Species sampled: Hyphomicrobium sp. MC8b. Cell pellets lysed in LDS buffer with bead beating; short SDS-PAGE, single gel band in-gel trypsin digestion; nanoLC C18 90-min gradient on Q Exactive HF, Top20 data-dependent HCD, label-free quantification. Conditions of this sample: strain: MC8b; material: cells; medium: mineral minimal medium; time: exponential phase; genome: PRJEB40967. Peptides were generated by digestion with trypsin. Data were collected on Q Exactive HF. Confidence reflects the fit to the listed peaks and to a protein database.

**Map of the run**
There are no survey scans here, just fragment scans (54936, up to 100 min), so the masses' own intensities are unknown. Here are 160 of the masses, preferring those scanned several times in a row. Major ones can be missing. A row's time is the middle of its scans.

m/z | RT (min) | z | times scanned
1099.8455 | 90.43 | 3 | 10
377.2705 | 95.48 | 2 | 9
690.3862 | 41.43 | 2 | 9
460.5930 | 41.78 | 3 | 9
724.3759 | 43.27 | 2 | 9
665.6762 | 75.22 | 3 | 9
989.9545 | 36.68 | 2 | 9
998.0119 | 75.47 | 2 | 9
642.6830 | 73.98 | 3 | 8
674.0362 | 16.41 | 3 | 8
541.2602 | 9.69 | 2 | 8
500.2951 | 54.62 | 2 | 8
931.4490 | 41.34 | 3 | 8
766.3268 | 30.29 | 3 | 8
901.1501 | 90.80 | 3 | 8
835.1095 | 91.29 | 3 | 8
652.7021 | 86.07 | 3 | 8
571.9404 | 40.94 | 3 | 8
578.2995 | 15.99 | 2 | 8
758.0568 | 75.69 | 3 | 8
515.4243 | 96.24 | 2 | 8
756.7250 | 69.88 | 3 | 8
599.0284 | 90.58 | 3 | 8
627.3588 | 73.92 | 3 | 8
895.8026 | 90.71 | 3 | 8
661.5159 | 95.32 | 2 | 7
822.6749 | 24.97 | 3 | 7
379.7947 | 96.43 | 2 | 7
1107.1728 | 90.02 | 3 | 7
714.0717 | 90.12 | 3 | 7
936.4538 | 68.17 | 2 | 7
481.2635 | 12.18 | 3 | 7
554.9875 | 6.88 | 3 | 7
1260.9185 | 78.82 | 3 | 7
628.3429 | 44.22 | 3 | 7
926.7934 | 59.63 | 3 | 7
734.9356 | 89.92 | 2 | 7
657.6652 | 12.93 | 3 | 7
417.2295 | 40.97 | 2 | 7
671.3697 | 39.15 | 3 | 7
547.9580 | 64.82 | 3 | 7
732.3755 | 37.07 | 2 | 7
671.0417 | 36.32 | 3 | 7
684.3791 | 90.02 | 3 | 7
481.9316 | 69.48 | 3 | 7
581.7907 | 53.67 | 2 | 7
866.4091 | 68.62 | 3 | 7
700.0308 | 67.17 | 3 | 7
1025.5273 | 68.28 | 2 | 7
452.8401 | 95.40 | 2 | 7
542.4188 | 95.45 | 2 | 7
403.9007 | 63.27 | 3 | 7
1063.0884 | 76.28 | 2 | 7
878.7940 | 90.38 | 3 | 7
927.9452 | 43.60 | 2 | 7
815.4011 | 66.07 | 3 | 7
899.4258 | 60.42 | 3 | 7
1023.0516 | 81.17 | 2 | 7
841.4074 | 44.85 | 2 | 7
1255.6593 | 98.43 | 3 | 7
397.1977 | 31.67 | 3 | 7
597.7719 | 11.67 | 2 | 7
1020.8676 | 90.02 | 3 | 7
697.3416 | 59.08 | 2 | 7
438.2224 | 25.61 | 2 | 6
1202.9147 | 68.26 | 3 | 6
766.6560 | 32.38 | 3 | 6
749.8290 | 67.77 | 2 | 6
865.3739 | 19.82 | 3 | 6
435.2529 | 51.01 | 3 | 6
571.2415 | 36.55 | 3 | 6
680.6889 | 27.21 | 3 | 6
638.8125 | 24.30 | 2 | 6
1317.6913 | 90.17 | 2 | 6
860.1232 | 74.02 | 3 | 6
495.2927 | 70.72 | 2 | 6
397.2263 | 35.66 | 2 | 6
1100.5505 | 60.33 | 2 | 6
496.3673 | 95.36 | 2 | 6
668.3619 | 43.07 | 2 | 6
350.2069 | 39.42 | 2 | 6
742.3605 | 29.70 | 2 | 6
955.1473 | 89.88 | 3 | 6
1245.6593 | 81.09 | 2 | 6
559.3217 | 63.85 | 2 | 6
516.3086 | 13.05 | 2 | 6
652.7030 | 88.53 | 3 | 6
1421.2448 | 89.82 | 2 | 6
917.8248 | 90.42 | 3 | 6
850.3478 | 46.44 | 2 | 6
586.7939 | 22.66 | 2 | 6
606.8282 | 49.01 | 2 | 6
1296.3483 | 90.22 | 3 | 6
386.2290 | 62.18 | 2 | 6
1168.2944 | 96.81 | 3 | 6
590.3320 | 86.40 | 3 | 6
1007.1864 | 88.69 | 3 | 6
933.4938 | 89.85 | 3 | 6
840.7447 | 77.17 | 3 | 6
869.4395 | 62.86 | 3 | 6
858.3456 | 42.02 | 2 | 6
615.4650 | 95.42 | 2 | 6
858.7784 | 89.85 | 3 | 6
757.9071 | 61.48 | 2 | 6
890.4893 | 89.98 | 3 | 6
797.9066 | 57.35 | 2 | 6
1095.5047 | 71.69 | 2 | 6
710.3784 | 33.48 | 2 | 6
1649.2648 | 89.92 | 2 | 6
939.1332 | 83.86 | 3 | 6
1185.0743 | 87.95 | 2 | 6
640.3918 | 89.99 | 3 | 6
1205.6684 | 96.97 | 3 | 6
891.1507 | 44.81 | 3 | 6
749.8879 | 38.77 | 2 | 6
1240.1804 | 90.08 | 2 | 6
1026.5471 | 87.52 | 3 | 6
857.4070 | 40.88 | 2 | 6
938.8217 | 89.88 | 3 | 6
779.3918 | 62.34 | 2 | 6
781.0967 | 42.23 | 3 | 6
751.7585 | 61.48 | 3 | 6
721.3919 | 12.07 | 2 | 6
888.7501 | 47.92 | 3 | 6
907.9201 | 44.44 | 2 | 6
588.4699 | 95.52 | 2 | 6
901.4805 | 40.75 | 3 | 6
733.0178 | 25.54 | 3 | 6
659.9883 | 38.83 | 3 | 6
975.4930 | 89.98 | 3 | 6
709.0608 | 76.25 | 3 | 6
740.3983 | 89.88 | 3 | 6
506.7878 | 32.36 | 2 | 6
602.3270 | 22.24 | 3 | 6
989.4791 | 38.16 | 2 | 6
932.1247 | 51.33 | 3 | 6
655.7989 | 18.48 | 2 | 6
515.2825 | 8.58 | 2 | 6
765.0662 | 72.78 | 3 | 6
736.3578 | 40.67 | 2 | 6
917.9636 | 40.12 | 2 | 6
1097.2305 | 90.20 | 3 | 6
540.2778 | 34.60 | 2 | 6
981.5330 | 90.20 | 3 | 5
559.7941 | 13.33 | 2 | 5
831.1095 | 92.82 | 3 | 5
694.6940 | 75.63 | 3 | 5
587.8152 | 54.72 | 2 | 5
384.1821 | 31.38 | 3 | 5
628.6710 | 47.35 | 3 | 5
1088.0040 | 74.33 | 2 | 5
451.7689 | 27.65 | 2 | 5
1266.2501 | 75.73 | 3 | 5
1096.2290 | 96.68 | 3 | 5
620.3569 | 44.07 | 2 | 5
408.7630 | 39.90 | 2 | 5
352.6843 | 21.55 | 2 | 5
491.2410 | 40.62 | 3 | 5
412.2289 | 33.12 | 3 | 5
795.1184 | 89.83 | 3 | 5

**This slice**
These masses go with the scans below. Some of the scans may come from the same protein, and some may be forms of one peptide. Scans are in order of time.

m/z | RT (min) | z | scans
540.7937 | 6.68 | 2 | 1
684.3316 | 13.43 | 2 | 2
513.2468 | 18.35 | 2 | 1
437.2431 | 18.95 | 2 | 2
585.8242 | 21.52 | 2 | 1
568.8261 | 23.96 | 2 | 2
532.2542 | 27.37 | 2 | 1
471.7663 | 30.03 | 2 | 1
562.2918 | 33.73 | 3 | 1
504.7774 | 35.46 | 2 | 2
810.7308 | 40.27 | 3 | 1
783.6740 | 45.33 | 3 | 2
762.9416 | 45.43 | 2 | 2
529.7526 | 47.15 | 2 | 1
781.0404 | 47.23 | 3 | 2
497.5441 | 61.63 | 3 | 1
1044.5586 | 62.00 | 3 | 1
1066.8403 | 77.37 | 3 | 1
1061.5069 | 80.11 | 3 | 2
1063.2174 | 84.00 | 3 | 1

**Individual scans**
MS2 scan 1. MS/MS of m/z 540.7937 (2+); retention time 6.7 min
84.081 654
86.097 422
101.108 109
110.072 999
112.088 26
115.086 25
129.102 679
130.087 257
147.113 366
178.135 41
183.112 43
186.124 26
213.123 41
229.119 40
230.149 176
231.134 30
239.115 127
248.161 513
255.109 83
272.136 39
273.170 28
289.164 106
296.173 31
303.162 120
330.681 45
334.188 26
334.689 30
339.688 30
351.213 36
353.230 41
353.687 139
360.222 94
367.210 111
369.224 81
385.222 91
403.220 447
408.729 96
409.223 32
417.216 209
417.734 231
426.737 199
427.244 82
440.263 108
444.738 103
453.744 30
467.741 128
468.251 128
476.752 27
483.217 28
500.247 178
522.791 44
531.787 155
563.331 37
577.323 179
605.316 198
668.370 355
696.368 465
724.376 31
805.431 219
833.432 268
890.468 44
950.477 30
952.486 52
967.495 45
Likeliest peptide: IDDRPVHTK [near certain]
Protein: Succinate dehydrogenase flavoprotein subunit (SAMN04488557_3287, A0A1I7NSN5, Hyphomicrobium facile)
Peak labels: 110.072 H immonium, 129.102 y1-H2O, 84.081 K-NH3 immonium, 248.161 y2, 696.368 b6, 86.097 L/I immonium, 147.113 y1, 668.370 a6, 833.432 b7, 130.087 y1-NH3, 417.734 y7-H2O^2, 805.431 a7, 417.216 b7^2, 426.737 y7^2, 500.247 b4, 230.149 y2-H2O, 531.787 parent-H2O^2, 467.741 b8^2, 239.115 internal HT, 367.210 y3-H2O, 101.108 K immonium, 360.222 y6-H2O^2, 385.222 y3, 369.224 y6^2, 967.495 y8, 353.230 internal RPV, 229.119 b2, 272.136 internal DR, 563.331 y5-H2O, 231.134 y2-NH3, 950.477 y8-NH3, 483.217 b4-NH3, 112.088 R-NH3 immonium, 334.188 internal PVH

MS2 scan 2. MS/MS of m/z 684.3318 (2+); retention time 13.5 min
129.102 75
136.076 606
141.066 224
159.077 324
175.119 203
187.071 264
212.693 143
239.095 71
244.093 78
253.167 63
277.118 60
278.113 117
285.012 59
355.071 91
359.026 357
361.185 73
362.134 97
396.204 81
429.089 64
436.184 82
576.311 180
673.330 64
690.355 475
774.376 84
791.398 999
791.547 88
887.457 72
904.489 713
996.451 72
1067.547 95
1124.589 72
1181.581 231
Likeliest peptide: GEGGYLTNSKGER [near certain]
Protein: Succinate dehydrogenase flavoprotein subunit (SAMN04488557_3287, A0A1I7NSN5, Hyphomicrobium facile)
Peak labels: 791.398 y7, 904.489 y8, 136.076 Y immonium, 690.355 y6, 159.077 a2, 187.071 b2, 1181.581 y11, 175.119 y1, 576.311 y5, 278.113 internal GGY, 1067.547 y9, 774.376 y7-NH3, 396.204 y7^2, 244.093 b3, 361.185 y3, 887.457 y8-NH3, 673.330 y6-NH3

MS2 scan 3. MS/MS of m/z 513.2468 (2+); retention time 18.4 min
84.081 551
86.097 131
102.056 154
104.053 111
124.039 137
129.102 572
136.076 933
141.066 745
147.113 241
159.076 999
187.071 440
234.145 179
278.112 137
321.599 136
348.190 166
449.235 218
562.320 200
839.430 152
Relative to scan 2, the neutral mass is about 342.17 Da lighter. The peaks in common include scan 2's b2. Shifted by that mass: scan 2's y5 to 234.145 (y2 here), y6 to 348.190 (y3 here), y7 to 449.235 (y4 here), y8 to 562.320 (y5 here), y11 to 839.430 (y8 here).
Likeliest peptide: GEGGYLTNSK [near certain]
Protein: Succinate dehydrogenase flavoprotein subunit (SAMN04488557_3287, A0A1I7NSN5, Hyphomicrobium facile)
Peak labels: 159.076 a2, 136.076 Y immonium, 129.102 y1-H2O, 84.081 K-NH3 immonium, 187.071 b2, 147.113 y1, 449.235 y4, 562.320 y5, 234.145 y2, 348.190 y3, 102.056 E immonium, 839.430 y8, 278.112 internal GGY, 86.097 L/I immonium

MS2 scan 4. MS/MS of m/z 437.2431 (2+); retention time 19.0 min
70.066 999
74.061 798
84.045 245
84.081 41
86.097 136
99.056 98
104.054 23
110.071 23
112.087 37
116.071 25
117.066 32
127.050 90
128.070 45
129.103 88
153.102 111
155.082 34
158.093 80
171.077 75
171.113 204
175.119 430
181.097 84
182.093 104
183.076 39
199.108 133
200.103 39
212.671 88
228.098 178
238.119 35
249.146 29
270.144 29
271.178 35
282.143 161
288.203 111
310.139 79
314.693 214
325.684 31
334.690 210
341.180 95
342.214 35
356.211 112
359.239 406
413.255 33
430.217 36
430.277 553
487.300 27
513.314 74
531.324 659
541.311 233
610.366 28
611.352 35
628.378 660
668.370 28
Likeliest peptide: GSTPTAALR [near certain]
Protein: Succinate dehydrogenase flavoprotein subunit (SAMN04488557_3287, A0A1I7NSN5, Hyphomicrobium facile)
Peak labels: 70.066 P immonium, 74.061 T immonium, 628.378 y6, 531.324 y5, 430.277 y4, 175.119 y1, 359.239 y3, 314.693 y6^2, 171.113 internal TP-CO, 228.098 b3-H2O, 86.097 L/I immonium, 199.108 internal TP, 356.211 y7-H2O^2, 288.203 y2, 341.180 internal PTAA, 127.050 b2-H2O, 181.097 internal TP-H2O, 158.093 y1-NH3, 513.314 y5-H2O, 112.087 R-NH3 immonium, 271.178 y2-NH3, 611.352 y6-NH3, 342.214 y3-NH3, 413.255 y4-NH3, 117.066 a2, 270.144 internal PTA, 610.366 y6-H2O

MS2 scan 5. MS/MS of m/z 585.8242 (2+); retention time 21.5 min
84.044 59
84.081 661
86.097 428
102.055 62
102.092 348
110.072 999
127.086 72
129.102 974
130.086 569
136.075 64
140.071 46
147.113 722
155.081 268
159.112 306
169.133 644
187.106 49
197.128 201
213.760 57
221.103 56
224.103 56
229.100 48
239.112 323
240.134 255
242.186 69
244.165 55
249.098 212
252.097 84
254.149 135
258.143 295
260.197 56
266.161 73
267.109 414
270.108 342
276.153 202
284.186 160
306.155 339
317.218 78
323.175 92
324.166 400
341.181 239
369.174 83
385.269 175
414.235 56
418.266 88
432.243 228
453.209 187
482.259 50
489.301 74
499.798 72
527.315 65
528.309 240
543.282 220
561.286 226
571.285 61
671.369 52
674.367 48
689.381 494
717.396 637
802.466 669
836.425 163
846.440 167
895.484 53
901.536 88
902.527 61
Likeliest peptide: DGPVLKEGVEK [near certain]
Protein: Succinate dehydrogenase flavoprotein subunit (SAMN04488557_3287, A0A1I7NSN5, Hyphomicrobium facile)
Peak labels: 129.102 y1-H2O, 147.113 y1, 802.466 y7, 84.081 K-NH3 immonium, 130.086 y1-NH3, 689.381 y6, 86.097 L/I immonium, 270.108 b3, 258.143 y2-H2O, 528.309 y10^2, 341.181 a4, 432.243 y4, 561.286 y5, 543.282 y5-H2O, 276.153 y2, 254.149 internal GPV, 901.536 y8, 252.097 b3-H2O, 369.174 b4, 499.798 y9^2, 102.055 E immonium, 84.044 E-H2O immonium, 414.235 y4-H2O, 895.484 b9, 671.369 y6-H2O, 482.259 b5

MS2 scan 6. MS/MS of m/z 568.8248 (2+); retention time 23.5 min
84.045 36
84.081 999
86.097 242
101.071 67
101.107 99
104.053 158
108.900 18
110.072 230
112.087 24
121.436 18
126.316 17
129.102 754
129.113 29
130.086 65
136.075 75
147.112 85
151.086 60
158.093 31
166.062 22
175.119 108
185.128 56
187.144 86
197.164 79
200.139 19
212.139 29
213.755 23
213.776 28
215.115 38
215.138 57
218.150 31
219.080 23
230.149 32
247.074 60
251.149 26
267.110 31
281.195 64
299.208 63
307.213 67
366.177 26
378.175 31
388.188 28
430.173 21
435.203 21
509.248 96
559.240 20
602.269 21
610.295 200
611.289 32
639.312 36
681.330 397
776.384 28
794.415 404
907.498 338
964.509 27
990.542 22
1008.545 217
Likeliest peptide: KTILATGGYGR [near certain]
Protein: Succinate dehydrogenase flavoprotein subunit (SAMN04488557_3287, A0A1I7NSN5, Hyphomicrobium facile)
Peak labels: 84.081 K-NH3 immonium, 794.415 y8, 681.330 y7, 907.498 y9, 86.097 L/I immonium, 1008.545 y10, 610.295 y6, 175.119 y1, 101.107 a1, 509.248 y5, 187.144 internal TI-CO, 136.075 Y immonium, 215.138 internal TI, 185.128 internal LA, 215.115 y2-NH3, 230.149 b2, 378.175 y3-NH3, 158.093 y1-NH3, 129.113 R immonium, 212.139 b2-H2O, 112.087 R-NH3 immonium, 990.542 y10-H2O, 435.203 y4-NH3

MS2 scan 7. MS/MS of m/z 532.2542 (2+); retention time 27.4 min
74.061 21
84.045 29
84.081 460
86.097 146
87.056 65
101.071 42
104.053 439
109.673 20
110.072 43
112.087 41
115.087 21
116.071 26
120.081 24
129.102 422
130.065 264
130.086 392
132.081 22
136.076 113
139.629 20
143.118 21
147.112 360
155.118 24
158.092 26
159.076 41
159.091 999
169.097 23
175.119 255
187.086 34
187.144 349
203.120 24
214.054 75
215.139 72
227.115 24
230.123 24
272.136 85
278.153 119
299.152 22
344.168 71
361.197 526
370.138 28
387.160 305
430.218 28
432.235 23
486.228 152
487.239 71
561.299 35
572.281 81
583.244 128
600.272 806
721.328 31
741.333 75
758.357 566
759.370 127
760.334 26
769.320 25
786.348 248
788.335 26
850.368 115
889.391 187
Likeliest peptide: RDDVNWMK [near certain]
Protein: Succinate dehydrogenase flavoprotein subunit (SAMN04488557_3287, A0A1I7NSN5, Hyphomicrobium facile)
Peak labels: 159.091 W immonium, 600.272 b5, 758.357 a6, 84.081 K-NH3 immonium, 104.053 M immonium, 129.102 y1-H2O, 130.086 y1-NH3, 147.112 y1, 387.160 b3, 786.348 b6, 889.391 y7-H2O, 486.228 b4, 583.244 b5-NH3, 278.153 y2, 272.136 b2, 572.281 a5, 87.056 N immonium, 112.087 R-NH3 immonium, 370.138 b3-NH3, 769.320 b6-NH3

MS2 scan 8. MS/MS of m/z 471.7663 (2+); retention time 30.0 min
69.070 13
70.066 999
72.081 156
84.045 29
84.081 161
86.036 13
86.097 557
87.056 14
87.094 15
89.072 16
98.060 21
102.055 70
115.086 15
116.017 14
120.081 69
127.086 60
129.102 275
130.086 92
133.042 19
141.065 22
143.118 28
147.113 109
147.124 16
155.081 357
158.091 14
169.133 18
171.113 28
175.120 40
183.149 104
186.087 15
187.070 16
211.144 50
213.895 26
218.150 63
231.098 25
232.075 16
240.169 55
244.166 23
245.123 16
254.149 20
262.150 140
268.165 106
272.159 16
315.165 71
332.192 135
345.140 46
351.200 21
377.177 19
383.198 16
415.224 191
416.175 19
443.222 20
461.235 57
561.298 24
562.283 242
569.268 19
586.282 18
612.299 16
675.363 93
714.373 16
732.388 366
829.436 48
Likeliest peptide: LPGITENAK [near certain]
Protein: Succinate dehydrogenase flavoprotein subunit (SAMN04488557_3287, A0A1I7NSN5, Hyphomicrobium facile)
Peak labels: 70.066 P immonium, 86.097 L/I immonium, 732.388 y7, 155.081 internal PG, 129.102 y1-H2O, 562.283 y5, 415.224 y8^2, 84.081 K-NH3 immonium, 332.192 y3, 147.113 y1, 268.165 b3, 183.149 a2, 675.363 y6, 130.086 y1-NH3, 315.165 y3-NH3, 102.055 E immonium, 218.150 y2, 127.086 internal PG-CO, 461.235 y4, 240.169 a3, 211.144 b2, 829.436 y8, 345.140 internal TEN, 84.045 E-H2O immonium, 143.118 internal GI-CO, 171.113 internal GI, 231.098 internal TE, 443.222 y4-H2O, 254.149 internal GIT-H2O, 416.175 internal TENA, 714.373 y7-H2O, 272.159 internal GIT, 612.299 internal PGITEN, 186.087 internal NA, 158.091 internal NA-CO, 87.056 N immonium

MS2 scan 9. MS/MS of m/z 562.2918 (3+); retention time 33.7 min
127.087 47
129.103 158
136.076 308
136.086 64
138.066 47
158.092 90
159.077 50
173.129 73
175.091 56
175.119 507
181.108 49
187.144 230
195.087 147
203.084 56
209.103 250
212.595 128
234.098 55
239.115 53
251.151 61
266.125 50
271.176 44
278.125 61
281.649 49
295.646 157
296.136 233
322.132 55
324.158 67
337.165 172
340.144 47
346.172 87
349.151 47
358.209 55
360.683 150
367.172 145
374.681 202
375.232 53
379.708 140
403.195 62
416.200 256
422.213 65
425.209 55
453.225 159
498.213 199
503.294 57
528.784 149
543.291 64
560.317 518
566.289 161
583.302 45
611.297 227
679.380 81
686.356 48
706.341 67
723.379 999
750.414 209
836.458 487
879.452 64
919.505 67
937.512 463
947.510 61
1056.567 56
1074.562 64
Likeliest peptide: TGHAMLHTLYGQSLR [near certain]
Protein: Succinate dehydrogenase flavoprotein subunit (SAMN04488557_3287, A0A1I7NSN5, Hyphomicrobium facile)
Peak labels: 723.379 y6, 560.317 y5, 175.119 y1, 836.458 y7, 937.512 y8, 136.076 Y immonium, 416.200 b8-H2O^2, 209.103 internal HA, 296.136 b3, 611.297 b6, 374.681 b7^2, 498.213 b5, 453.225 internal HAML, 528.784 y9-H2O^2, 195.087 internal GH, 367.172 b4, 158.092 y1-NH3, 919.505 y8-H2O, 543.291 y5-NH3, 1074.562 y9, 278.125 b3-H2O, 251.151 internal LH, 503.294 y4, 1056.567 y9-H2O, 203.084 internal AM, 175.091 internal AM-CO, 358.209 y3-NH3, 425.209 b8^2, 375.232 y3, 239.115 internal HT, 266.125 internal GHA, 159.077 b2, 181.108 internal HA-CO, 686.356 y12-H2O^2, 349.151 internal YGQ, 340.144 internal HAM, 583.302 a6, 271.176 y2-NH3

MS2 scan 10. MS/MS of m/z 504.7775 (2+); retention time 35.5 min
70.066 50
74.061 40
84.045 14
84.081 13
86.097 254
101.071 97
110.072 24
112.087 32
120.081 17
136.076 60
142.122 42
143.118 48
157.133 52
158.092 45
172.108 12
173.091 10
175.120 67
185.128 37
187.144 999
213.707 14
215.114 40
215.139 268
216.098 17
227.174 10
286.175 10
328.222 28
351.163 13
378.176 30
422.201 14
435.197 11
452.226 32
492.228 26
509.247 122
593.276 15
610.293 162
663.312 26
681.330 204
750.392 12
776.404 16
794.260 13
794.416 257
Relative to scan 6, this peptide measures about 128.09 Da lighter. Recurring here: scan 6's y1, y5, y6, y7 and y8.
Likeliest peptide: TILATGGYGR [near certain]
Protein: Succinate dehydrogenase flavoprotein subunit (SAMN04488557_3287, A0A1I7NSN5, Hyphomicrobium facile)
Peak labels: 187.144 a2, 215.139 b2, 794.416 y8, 86.097 L/I immonium, 681.330 y7, 610.293 y6, 509.247 y5, 175.120 y1, 136.076 Y immonium, 157.133 internal LA-CO, 158.092 y1-NH3, 74.061 a1, 215.114 y2-NH3, 185.128 internal LA, 112.087 R-NH3 immonium, 452.226 y4, 378.176 y3-NH3, 328.222 b3, 216.098 internal TGG, 776.404 y8-H2O, 435.197 y4-NH3, 173.091 internal AT, 227.174 internal IL, 286.175 internal LAT

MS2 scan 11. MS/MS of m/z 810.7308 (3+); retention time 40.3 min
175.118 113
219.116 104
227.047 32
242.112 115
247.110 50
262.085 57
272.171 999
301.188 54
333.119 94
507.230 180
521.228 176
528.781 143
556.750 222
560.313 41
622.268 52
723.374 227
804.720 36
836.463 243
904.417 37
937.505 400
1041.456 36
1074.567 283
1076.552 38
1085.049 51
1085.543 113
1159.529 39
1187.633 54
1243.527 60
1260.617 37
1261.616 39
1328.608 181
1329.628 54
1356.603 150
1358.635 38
Against scan 9, the neutral mass is about 745.32 Da heavier. Shared peaks include scan 9's y1, y5, y6, y7, y8 and y9. Shifted by that mass: that scan's b3 to 1041.456 (b10 here), b5 to 1243.527 (b12 here), b6 to 1356.603 (b13 here).
Likeliest peptide: TC(+57.02)AAADRTGHAMLHTLYGQSLR [near certain]
Protein: Succinate dehydrogenase flavoprotein subunit (SAMN04488557_3287, A0A1I7NSN5, Hyphomicrobium facile)
Peak labels: 937.505 y8, 1074.567 y9, 836.463 y7, 723.374 y6, 556.750 b11^2, 1328.608 a13, 521.228 b10^2, 1356.603 b13, 528.781 y9-H2O^2, 175.118 y1, 1085.543 y20^2 isotope, 333.119 b3, 1243.527 b12, 262.085 b2, 622.268 b12^2, 1085.049 y20^2, 560.313 y5, 1041.456 b10, 804.720 parent-H2O^3

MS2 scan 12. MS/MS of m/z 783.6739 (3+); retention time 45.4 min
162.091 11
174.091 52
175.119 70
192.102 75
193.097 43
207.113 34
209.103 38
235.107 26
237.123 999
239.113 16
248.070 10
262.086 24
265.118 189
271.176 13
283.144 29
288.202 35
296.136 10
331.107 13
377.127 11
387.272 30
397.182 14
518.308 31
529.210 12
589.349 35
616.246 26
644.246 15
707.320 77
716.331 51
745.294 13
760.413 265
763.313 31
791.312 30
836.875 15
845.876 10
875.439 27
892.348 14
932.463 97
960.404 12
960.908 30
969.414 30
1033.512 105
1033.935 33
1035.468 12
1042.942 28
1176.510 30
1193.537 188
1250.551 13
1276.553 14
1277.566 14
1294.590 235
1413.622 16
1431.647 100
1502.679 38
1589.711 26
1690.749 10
Likeliest peptide: TYFSC(+57.02)TSAHTC(+57.02)TGDGNAMVLR [near certain]
Protein: Succinate dehydrogenase flavoprotein subunit (SAMN04488557_3287, A0A1I7NSN5, Hyphomicrobium facile)
Peak labels: 237.123 a2, 760.413 y7, 1294.590 y12, 265.118 b2, 1193.537 y11, 1033.512 y10, 1431.647 y13, 932.463 y9, 707.320 y13-H2O^2, 175.119 y1, 716.331 y13^2, 209.103 internal AH, 1502.679 y14, 589.349 y5, 288.202 y2, 207.113 internal FS-CO, 1033.935 y19-H2O^2, 518.308 y4, 960.908 y18-NH3^2, 969.414 y18^2, 1176.510 y11-NH3, 387.272 y3, 1042.942 y19^2, 875.439 y8, 1589.711 y15, 235.107 internal FS, 262.086 internal C(+57.02)T, 1413.622 y13-H2O, 239.113 internal HT, 836.875 y16-H2O^2, 397.182 internal TSAH, 1277.566 y12-NH3, 1276.553 y12-H2O, 271.176 y2-NH3, 960.404 y18-H2O^2, 1690.749 y16, 845.876 y16^2, 248.070 internal SC(+57.02), 296.136 internal SAH

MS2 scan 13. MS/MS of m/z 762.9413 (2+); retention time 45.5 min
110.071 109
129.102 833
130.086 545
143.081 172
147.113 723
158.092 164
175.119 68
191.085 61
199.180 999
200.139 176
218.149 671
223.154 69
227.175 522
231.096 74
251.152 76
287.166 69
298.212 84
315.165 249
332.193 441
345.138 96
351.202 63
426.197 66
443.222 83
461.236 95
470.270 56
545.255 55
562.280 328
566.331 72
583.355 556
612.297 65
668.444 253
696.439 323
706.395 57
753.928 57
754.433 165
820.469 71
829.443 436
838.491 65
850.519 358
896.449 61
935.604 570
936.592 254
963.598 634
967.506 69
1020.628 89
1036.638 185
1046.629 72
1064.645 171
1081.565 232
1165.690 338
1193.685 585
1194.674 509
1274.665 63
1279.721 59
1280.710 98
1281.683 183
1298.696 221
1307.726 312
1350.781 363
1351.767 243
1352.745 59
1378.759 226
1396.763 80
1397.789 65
Relative to scan 8, this peptide measures about 582.35 Da heavier. The peaks in common include scan 8's y1, y2, y3, y4, y5 and y8. Shifted by that mass, divided by the ion's charge: that scan's b3 to 850.519 (b8 here), y8^2 to 706.395 (y13^2 here).
Likeliest peptide: ILAERLPGITENAK [near certain]
Protein: Succinate dehydrogenase flavoprotein subunit (SAMN04488557_3287, A0A1I7NSN5, Hyphomicrobium facile)
Peak labels: 199.180 a2, 129.102 y1-H2O, 147.113 y1, 218.149 y2, 963.598 b9, 1193.685 b11, 935.604 a9, 583.355 b5, 130.086 y1-NH3, 227.175 b2, 332.193 y3, 829.443 y8, 850.519 b8, 1165.690 a11, 562.280 y5, 696.439 b6, 1307.726 b12, 668.444 a6, 315.165 y3-NH3, 1378.759 b13, 1298.696 y12, 1281.683 y12-NH3, 200.139 y2-H2O, 1064.645 b10, 754.433 parent-NH3^2, 345.138 internal TEN, 461.236 y4, 298.212 b3, 443.222 y4-H2O, 231.096 internal TE, 566.331 b5-NH3, 1046.629 b10-H2O, 612.297 internal PGITEN, 753.928 parent-H2O^2, 706.395 y13^2, 470.270 internal LAER, 545.255 y5-NH3

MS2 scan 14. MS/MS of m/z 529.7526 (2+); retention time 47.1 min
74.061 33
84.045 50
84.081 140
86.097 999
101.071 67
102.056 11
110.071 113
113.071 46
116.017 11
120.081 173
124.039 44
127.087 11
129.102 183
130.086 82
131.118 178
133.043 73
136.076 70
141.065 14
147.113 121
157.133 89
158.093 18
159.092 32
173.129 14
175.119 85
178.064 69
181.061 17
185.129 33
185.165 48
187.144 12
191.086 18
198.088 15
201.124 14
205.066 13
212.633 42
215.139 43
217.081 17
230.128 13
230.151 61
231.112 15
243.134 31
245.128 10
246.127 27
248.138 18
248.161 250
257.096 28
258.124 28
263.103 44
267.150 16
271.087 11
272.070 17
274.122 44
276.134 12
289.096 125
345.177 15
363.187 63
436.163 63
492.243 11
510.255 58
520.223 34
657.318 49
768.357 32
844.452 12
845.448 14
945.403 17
Likeliest peptide: IC(+57.02)QFFDTK [near certain]
Protein: Zinc-or iron-chelating domain-containing protein (SAMN04488557_1130, A0A1I7N2U5, Hyphomicrobium facile)
Peak labels: 86.097 L/I immonium, 248.161 y2, 129.102 y1-H2O, 120.081 F immonium, 84.081 K-NH3 immonium, 289.096 internal C(+57.02)Q, 147.113 y1, 130.086 y1-NH3, 133.043 C(cam) immonium, 101.071 Q immonium, 436.163 internal C(+57.02)QF, 363.187 y3, 230.151 y2-H2O, 510.255 y4, 84.045 Q-NH3 immonium, 657.318 y5, 274.122 b2, 263.103 internal FD, 74.061 T immonium, 768.357 y6-NH3, 246.127 a2, 248.138 internal QF-CO, 945.403 y7, 217.081 internal DT, 345.177 y3-H2O, 276.134 internal QF, 492.243 y4-H2O

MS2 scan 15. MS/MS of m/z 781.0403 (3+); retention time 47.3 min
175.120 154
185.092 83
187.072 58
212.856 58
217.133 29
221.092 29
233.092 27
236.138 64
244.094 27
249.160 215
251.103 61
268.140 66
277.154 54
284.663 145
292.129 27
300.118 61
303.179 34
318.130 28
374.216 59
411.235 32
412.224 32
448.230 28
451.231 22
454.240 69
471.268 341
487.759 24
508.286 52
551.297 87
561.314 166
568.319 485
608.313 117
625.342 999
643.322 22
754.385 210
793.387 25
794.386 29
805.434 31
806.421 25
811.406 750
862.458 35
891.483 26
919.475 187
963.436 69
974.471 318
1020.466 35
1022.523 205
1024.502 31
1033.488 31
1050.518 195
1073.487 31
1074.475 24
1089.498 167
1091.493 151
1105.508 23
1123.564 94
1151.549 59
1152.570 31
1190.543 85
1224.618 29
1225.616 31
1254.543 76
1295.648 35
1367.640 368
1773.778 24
Likeliest peptide: IYQRPFGGMTTDYGEGPPAQR [near certain]
Protein: Succinate dehydrogenase flavoprotein subunit (SAMN04488557_3287, A0A1I7NSN5, Hyphomicrobium facile)
Peak labels: 625.342 y6, 811.406 y8, 568.319 y5, 1367.640 b12, 471.268 y4, 974.471 y9, 249.160 a2, 754.385 y7, 1022.523 a9, 1050.518 b9, 919.475 b8, 1089.498 y10, 561.314 b4, 175.120 y1, 284.663 y5^2, 608.313 y6-NH3, 551.297 y5-NH3, 1190.543 y11, 454.240 y4-NH3, 236.138 y4^2, 300.118 internal TTD-H2O, 374.216 y3, 187.072 internal GE, 277.154 b2, 862.458 b7, 303.179 y2, 1033.488 b9-NH3, 805.434 b6, 794.386 y8-NH3, 221.092 internal YG, 448.230 internal YQR, 318.130 internal TTD, 292.129 internal YQ, 244.094 internal GEG, 891.483 a8, 793.387 y8-H2O, 1773.778 b16, 1105.508 y20-H2O^2, 451.231 b8-H2O^2

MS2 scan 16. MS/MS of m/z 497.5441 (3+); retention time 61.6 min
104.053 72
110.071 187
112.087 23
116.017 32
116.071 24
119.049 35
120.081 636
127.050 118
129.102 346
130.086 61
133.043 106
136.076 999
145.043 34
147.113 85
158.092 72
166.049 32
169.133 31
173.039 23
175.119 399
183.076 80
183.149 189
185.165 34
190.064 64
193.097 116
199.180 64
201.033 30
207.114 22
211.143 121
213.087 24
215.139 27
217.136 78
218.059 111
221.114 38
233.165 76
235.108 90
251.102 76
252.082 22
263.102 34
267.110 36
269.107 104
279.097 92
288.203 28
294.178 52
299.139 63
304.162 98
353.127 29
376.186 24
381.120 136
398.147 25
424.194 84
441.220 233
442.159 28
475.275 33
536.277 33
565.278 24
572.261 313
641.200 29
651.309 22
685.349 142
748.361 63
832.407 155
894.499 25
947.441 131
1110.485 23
Likeliest peptide: C(+57.02)GYYDFLMHER [near certain]
Protein: Zinc-or iron-chelating domain-containing protein (SAMN04488557_1130, A0A1I7N2U5, Hyphomicrobium facile)
Peak labels: 136.076 Y immonium, 120.081 F immonium, 175.119 y1, 572.261 y4, 441.220 y3, 110.071 H immonium, 832.407 y6, 685.349 y5, 381.120 b3, 947.441 y7, 218.059 b2, 133.043 a1, 269.107 internal MH, 304.162 y2, 279.097 internal YD, 235.108 internal DF-CO, 424.194 y3-NH3, 251.102 internal YD-CO, 104.053 M immonium, 158.092 y1-NH3, 190.064 a2, 221.114 y3^2, 267.110 internal HE, 263.102 internal DF, 353.127 a3, 641.200 b5-H2O, 442.159 internal YYD, 398.147 internal MHE, 376.186 internal DFL, 112.087 R-NH3 immonium

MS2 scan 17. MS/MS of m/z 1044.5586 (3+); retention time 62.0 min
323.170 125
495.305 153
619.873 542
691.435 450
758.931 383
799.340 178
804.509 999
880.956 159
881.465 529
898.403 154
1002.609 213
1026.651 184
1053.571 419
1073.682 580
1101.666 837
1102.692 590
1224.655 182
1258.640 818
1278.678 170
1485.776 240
Likeliest peptide: RQPIPVLPTVHYNMGGIPTNYHGEVLTK [very likely]
Protein: Succinate dehydrogenase flavoprotein subunit (SAMN04488557_3287, A0A1I7NSN5, Hyphomicrobium facile)
Peak labels: 804.509 b7, 1101.666 b10, 1258.640 y11, 1073.682 a10, 619.873 b11^2, 691.435 b6, 1485.776 y14, 1002.609 b9, 880.956 b16^2, 495.305 b4

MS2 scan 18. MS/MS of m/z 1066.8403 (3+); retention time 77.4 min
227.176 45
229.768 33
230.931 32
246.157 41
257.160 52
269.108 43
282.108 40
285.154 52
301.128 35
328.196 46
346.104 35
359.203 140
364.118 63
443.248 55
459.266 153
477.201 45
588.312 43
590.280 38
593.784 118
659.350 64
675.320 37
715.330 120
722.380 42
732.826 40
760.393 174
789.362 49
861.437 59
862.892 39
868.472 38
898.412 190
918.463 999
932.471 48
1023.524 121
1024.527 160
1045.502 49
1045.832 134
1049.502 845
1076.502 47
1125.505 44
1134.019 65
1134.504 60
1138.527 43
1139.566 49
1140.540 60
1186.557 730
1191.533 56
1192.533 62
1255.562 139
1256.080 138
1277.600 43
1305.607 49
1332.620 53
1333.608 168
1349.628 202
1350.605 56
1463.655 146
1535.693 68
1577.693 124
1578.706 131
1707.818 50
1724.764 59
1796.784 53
Likeliest peptide: LIDTM(+15.99)VKDGLWDAFNNYHMGTTAENVAR [near certain]
Peak labels: 918.463 y9, 1049.502 y10, 1186.557 y11, 1349.628 y12, 898.412 y16^2, 760.393 y7, 459.266 y4, 1463.655 y13, 1255.562 y22^2, 1045.832 parent-CH4SO^3 isotope, 1578.706 y14 isotope, 1577.693 y14, 593.784 y11^2, 1134.019 y20^2, 659.350 y6, 364.118 internal DTM(+15.99), 861.437 y8, 1724.764 y15, 1191.533 y21^2, 443.248 b4, 1332.620 y12-NH3, 285.154 internal NVA, 789.362 y14^2, 1045.502 parent-CH4SO^3, 932.471 b8, 328.196 y3-NH3, 227.176 b2, 477.201 internal IDTM(+15.99), 1125.505 y20-NH3^2, 269.108 internal HM, 588.312 y5, 246.157 y2, 862.892 y15^2, 868.472 b8-CH4SO, 590.280 b5, 675.320 y12^2, 346.104 internal DTM(+15.99)-H2O, 301.128 internal YH

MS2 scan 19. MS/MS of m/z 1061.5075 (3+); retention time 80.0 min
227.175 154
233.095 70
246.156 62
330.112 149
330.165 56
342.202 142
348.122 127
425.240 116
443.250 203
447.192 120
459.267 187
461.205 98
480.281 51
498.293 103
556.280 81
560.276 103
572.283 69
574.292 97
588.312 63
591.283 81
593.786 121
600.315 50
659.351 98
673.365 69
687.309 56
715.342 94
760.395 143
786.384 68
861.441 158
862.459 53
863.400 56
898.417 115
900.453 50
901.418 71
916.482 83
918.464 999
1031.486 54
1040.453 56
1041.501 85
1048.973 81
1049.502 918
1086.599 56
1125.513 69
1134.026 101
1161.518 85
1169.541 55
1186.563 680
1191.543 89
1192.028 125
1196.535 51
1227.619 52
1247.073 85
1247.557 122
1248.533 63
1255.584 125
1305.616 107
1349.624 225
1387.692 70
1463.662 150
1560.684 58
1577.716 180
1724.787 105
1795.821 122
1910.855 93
Compared with scan 18, this peptide measures about 16.00 Da lighter. Recurring here: that scan's y12, y13, y14, y15, y16^2, y20^2, y21^2 and y22^2. Shifted by that mass: that scan's b5 to 574.292, b8 to 916.482.
Likeliest peptide: LIDTMVKDGLWDAFNNYHMGTTAENVAR [near certain]
Peak labels: 918.464 y9, 1049.502 y10, 1186.563 y11, 1349.624 y12, 443.250 b4, 459.267 y4, 1577.716 y14, 861.441 y8, 227.175 b2, 1463.662 y13, 330.112 internal DTM-H2O, 760.395 y7, 342.202 b3, 348.122 internal DTM, 1255.584 y22^2, 1795.821 y16, 593.786 y11^2, 447.192 internal DTMV, 425.240 b4-H2O, 898.417 y16^2, 1724.787 y15, 1134.026 y20^2, 461.205 internal IDTM, 659.351 y6, 574.292 b5, 1910.855 y17, 1191.543 y21^2, 1247.073 y22-NH3^2, 916.482 b8, 1048.973 y18^2, 556.280 b5-H2O, 233.095 internal TM, 1387.692 b12, 673.365 b6, 1125.513 y20-NH3^2, 588.312 y5, 246.156 y2, 1560.684 y14-NH3, 1040.453 y18-NH3^2, 330.165 internal IDT, 1086.599 b10, 1169.541 y11-NH3, 1031.486 y10-H2O, 900.453 y9-H2O

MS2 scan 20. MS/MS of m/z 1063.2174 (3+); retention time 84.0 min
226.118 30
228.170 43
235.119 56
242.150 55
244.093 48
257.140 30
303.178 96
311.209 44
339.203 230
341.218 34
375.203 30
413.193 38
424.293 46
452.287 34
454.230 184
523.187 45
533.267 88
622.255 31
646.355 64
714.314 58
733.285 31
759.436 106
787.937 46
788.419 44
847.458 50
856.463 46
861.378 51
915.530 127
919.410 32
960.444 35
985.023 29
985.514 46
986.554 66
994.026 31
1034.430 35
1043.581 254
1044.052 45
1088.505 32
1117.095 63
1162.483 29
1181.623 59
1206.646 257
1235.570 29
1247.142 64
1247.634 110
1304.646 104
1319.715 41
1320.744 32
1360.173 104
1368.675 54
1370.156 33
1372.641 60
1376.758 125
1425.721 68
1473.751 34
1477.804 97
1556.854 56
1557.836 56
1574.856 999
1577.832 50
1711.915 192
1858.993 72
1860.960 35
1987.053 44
Likeliest peptide: AGLPLQDMEFVQFHPTGIYGAGVLITEGAR [near certain]
Protein: Succinate dehydrogenase flavoprotein subunit (SAMN04488557_3287, A0A1I7NSN5, Hyphomicrobium facile)
Peak labels: 1574.856 y16, 1206.646 y12, 1043.581 y11, 339.203 b4, 1711.915 y17, 454.230 internal PLQD, 915.530 y9, 1376.758 y14, 1247.634 y23^2 isotope, 759.436 y7, 1360.173 y25-NH3^2, 1304.646 y24^2, 1477.804 y15, 303.178 y3, 533.267 y5, 1858.993 y18, 986.554 y10, 646.355 y6, 1247.142 y23^2, 1117.095 y21^2, 1181.623 y22^2, 714.314 internal PLQDME, 235.119 internal HP, 1556.854 y16-H2O, 1557.836 y16-NH3, 242.150 b3, 1368.675 y25^2, 847.458 y17-H2O^2, 244.093 internal QD, 787.937 y16^2, 856.463 y17^2, 985.514 y19-NH3^2, 424.293 a5, 523.187 internal DMEF, 311.209 a4, 1987.053 y19, 1319.715 y13, 413.193 internal QFH, 341.218 internal AGVL, 452.287 b5, 1473.751 y27^2, 994.026 y19^2, 375.203 internal FVQ, 985.023 y19-H2O^2

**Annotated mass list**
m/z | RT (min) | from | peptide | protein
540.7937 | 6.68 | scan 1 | IDDRPVHTK | Succinate dehydrogenase flavoprotein subunit (A0A1I7NSN5)
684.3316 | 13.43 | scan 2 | GEGGYLTNSKGER | Succinate dehydrogenase flavoprotein subunit (A0A1I7NSN5)
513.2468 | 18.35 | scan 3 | GEGGYLTNSK | Succinate dehydrogenase flavoprotein subunit (A0A1I7NSN5)
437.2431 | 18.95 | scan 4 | GSTPTAALR | Succinate dehydrogenase flavoprotein subunit (A0A1I7NSN5)
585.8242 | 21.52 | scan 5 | DGPVLKEGVEK | Succinate dehydrogenase flavoprotein subunit (A0A1I7NSN5)
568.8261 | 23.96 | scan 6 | KTILATGGYGR | Succinate dehydrogenase flavoprotein subunit (A0A1I7NSN5)
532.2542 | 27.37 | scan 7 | RDDVNWMK | Succinate dehydrogenase flavoprotein subunit (A0A1I7NSN5)
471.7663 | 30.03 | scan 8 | LPGITENAK | Succinate dehydrogenase flavoprotein subunit (A0A1I7NSN5)
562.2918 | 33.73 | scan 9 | TGHAMLHTLYGQSLR | Succinate dehydrogenase flavoprotein subunit (A0A1I7NSN5)
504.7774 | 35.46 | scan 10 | TILATGGYGR | Succinate dehydrogenase flavoprotein subunit (A0A1I7NSN5)
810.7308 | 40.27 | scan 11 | TC(+57.02)AAADRTGHAMLHTLYGQSLR | Succinate dehydrogenase flavoprotein subunit (A0A1I7NSN5)
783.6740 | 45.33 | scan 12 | TYFSC(+57.02)TSAHTC(+57.02)TGDGNAMVLR | Succinate dehydrogenase flavoprotein subunit (A0A1I7NSN5)
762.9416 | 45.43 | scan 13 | ILAERLPGITENAK | Succinate dehydrogenase flavoprotein subunit (A0A1I7NSN5)
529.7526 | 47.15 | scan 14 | IC(+57.02)QFFDTK | Zinc-or iron-chelating domain-containing protein (A0A1I7N2U5)
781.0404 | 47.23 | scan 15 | IYQRPFGGMTTDYGEGPPAQR | Succinate dehydrogenase flavoprotein subunit (A0A1I7NSN5)
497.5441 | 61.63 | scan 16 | C(+57.02)GYYDFLMHER | Zinc-or iron-chelating domain-containing protein (A0A1I7N2U5)
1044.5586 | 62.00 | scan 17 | RQPIPVLPTVHYNMGGIPTNYHGEVLTK | Succinate dehydrogenase flavoprotein subunit (A0A1I7NSN5)
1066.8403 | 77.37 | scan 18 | LIDTM(+15.99)VKDGLWDAFNNYHMGTTAENVAR | -
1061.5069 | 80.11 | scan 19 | LIDTMVKDGLWDAFNNYHMGTTAENVAR | -
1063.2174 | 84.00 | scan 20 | AGLPLQDMEFVQFHPTGIYGAGVLITEGAR | Succinate dehydrogenase flavoprotein subunit (A0A1I7NSN5)

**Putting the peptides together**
- Scans 1, 2, 3, 4, 5, 6, 7, 8, 9, 10, 11, 12, 13, 15, 17 and 20: 16 peptides of Succinate dehydrogenase flavoprotein subunit (SAMN04488557_3287, A0A1I7NSN5, Hyphomicrobium facile). These scans cover residues 135-177, 219-293, 343-356, 365-392, 473-481, 497-507, 569-576 and 591-599 of its 615 residues.
- Scans 14 and 16: 2 peptides of Zinc-or iron-chelating domain-containing protein (SAMN04488557_1130, A0A1I7N2U5, Hyphomicrobium facile). These scans cover residues 66-73 and 96-106 of its 122 residues.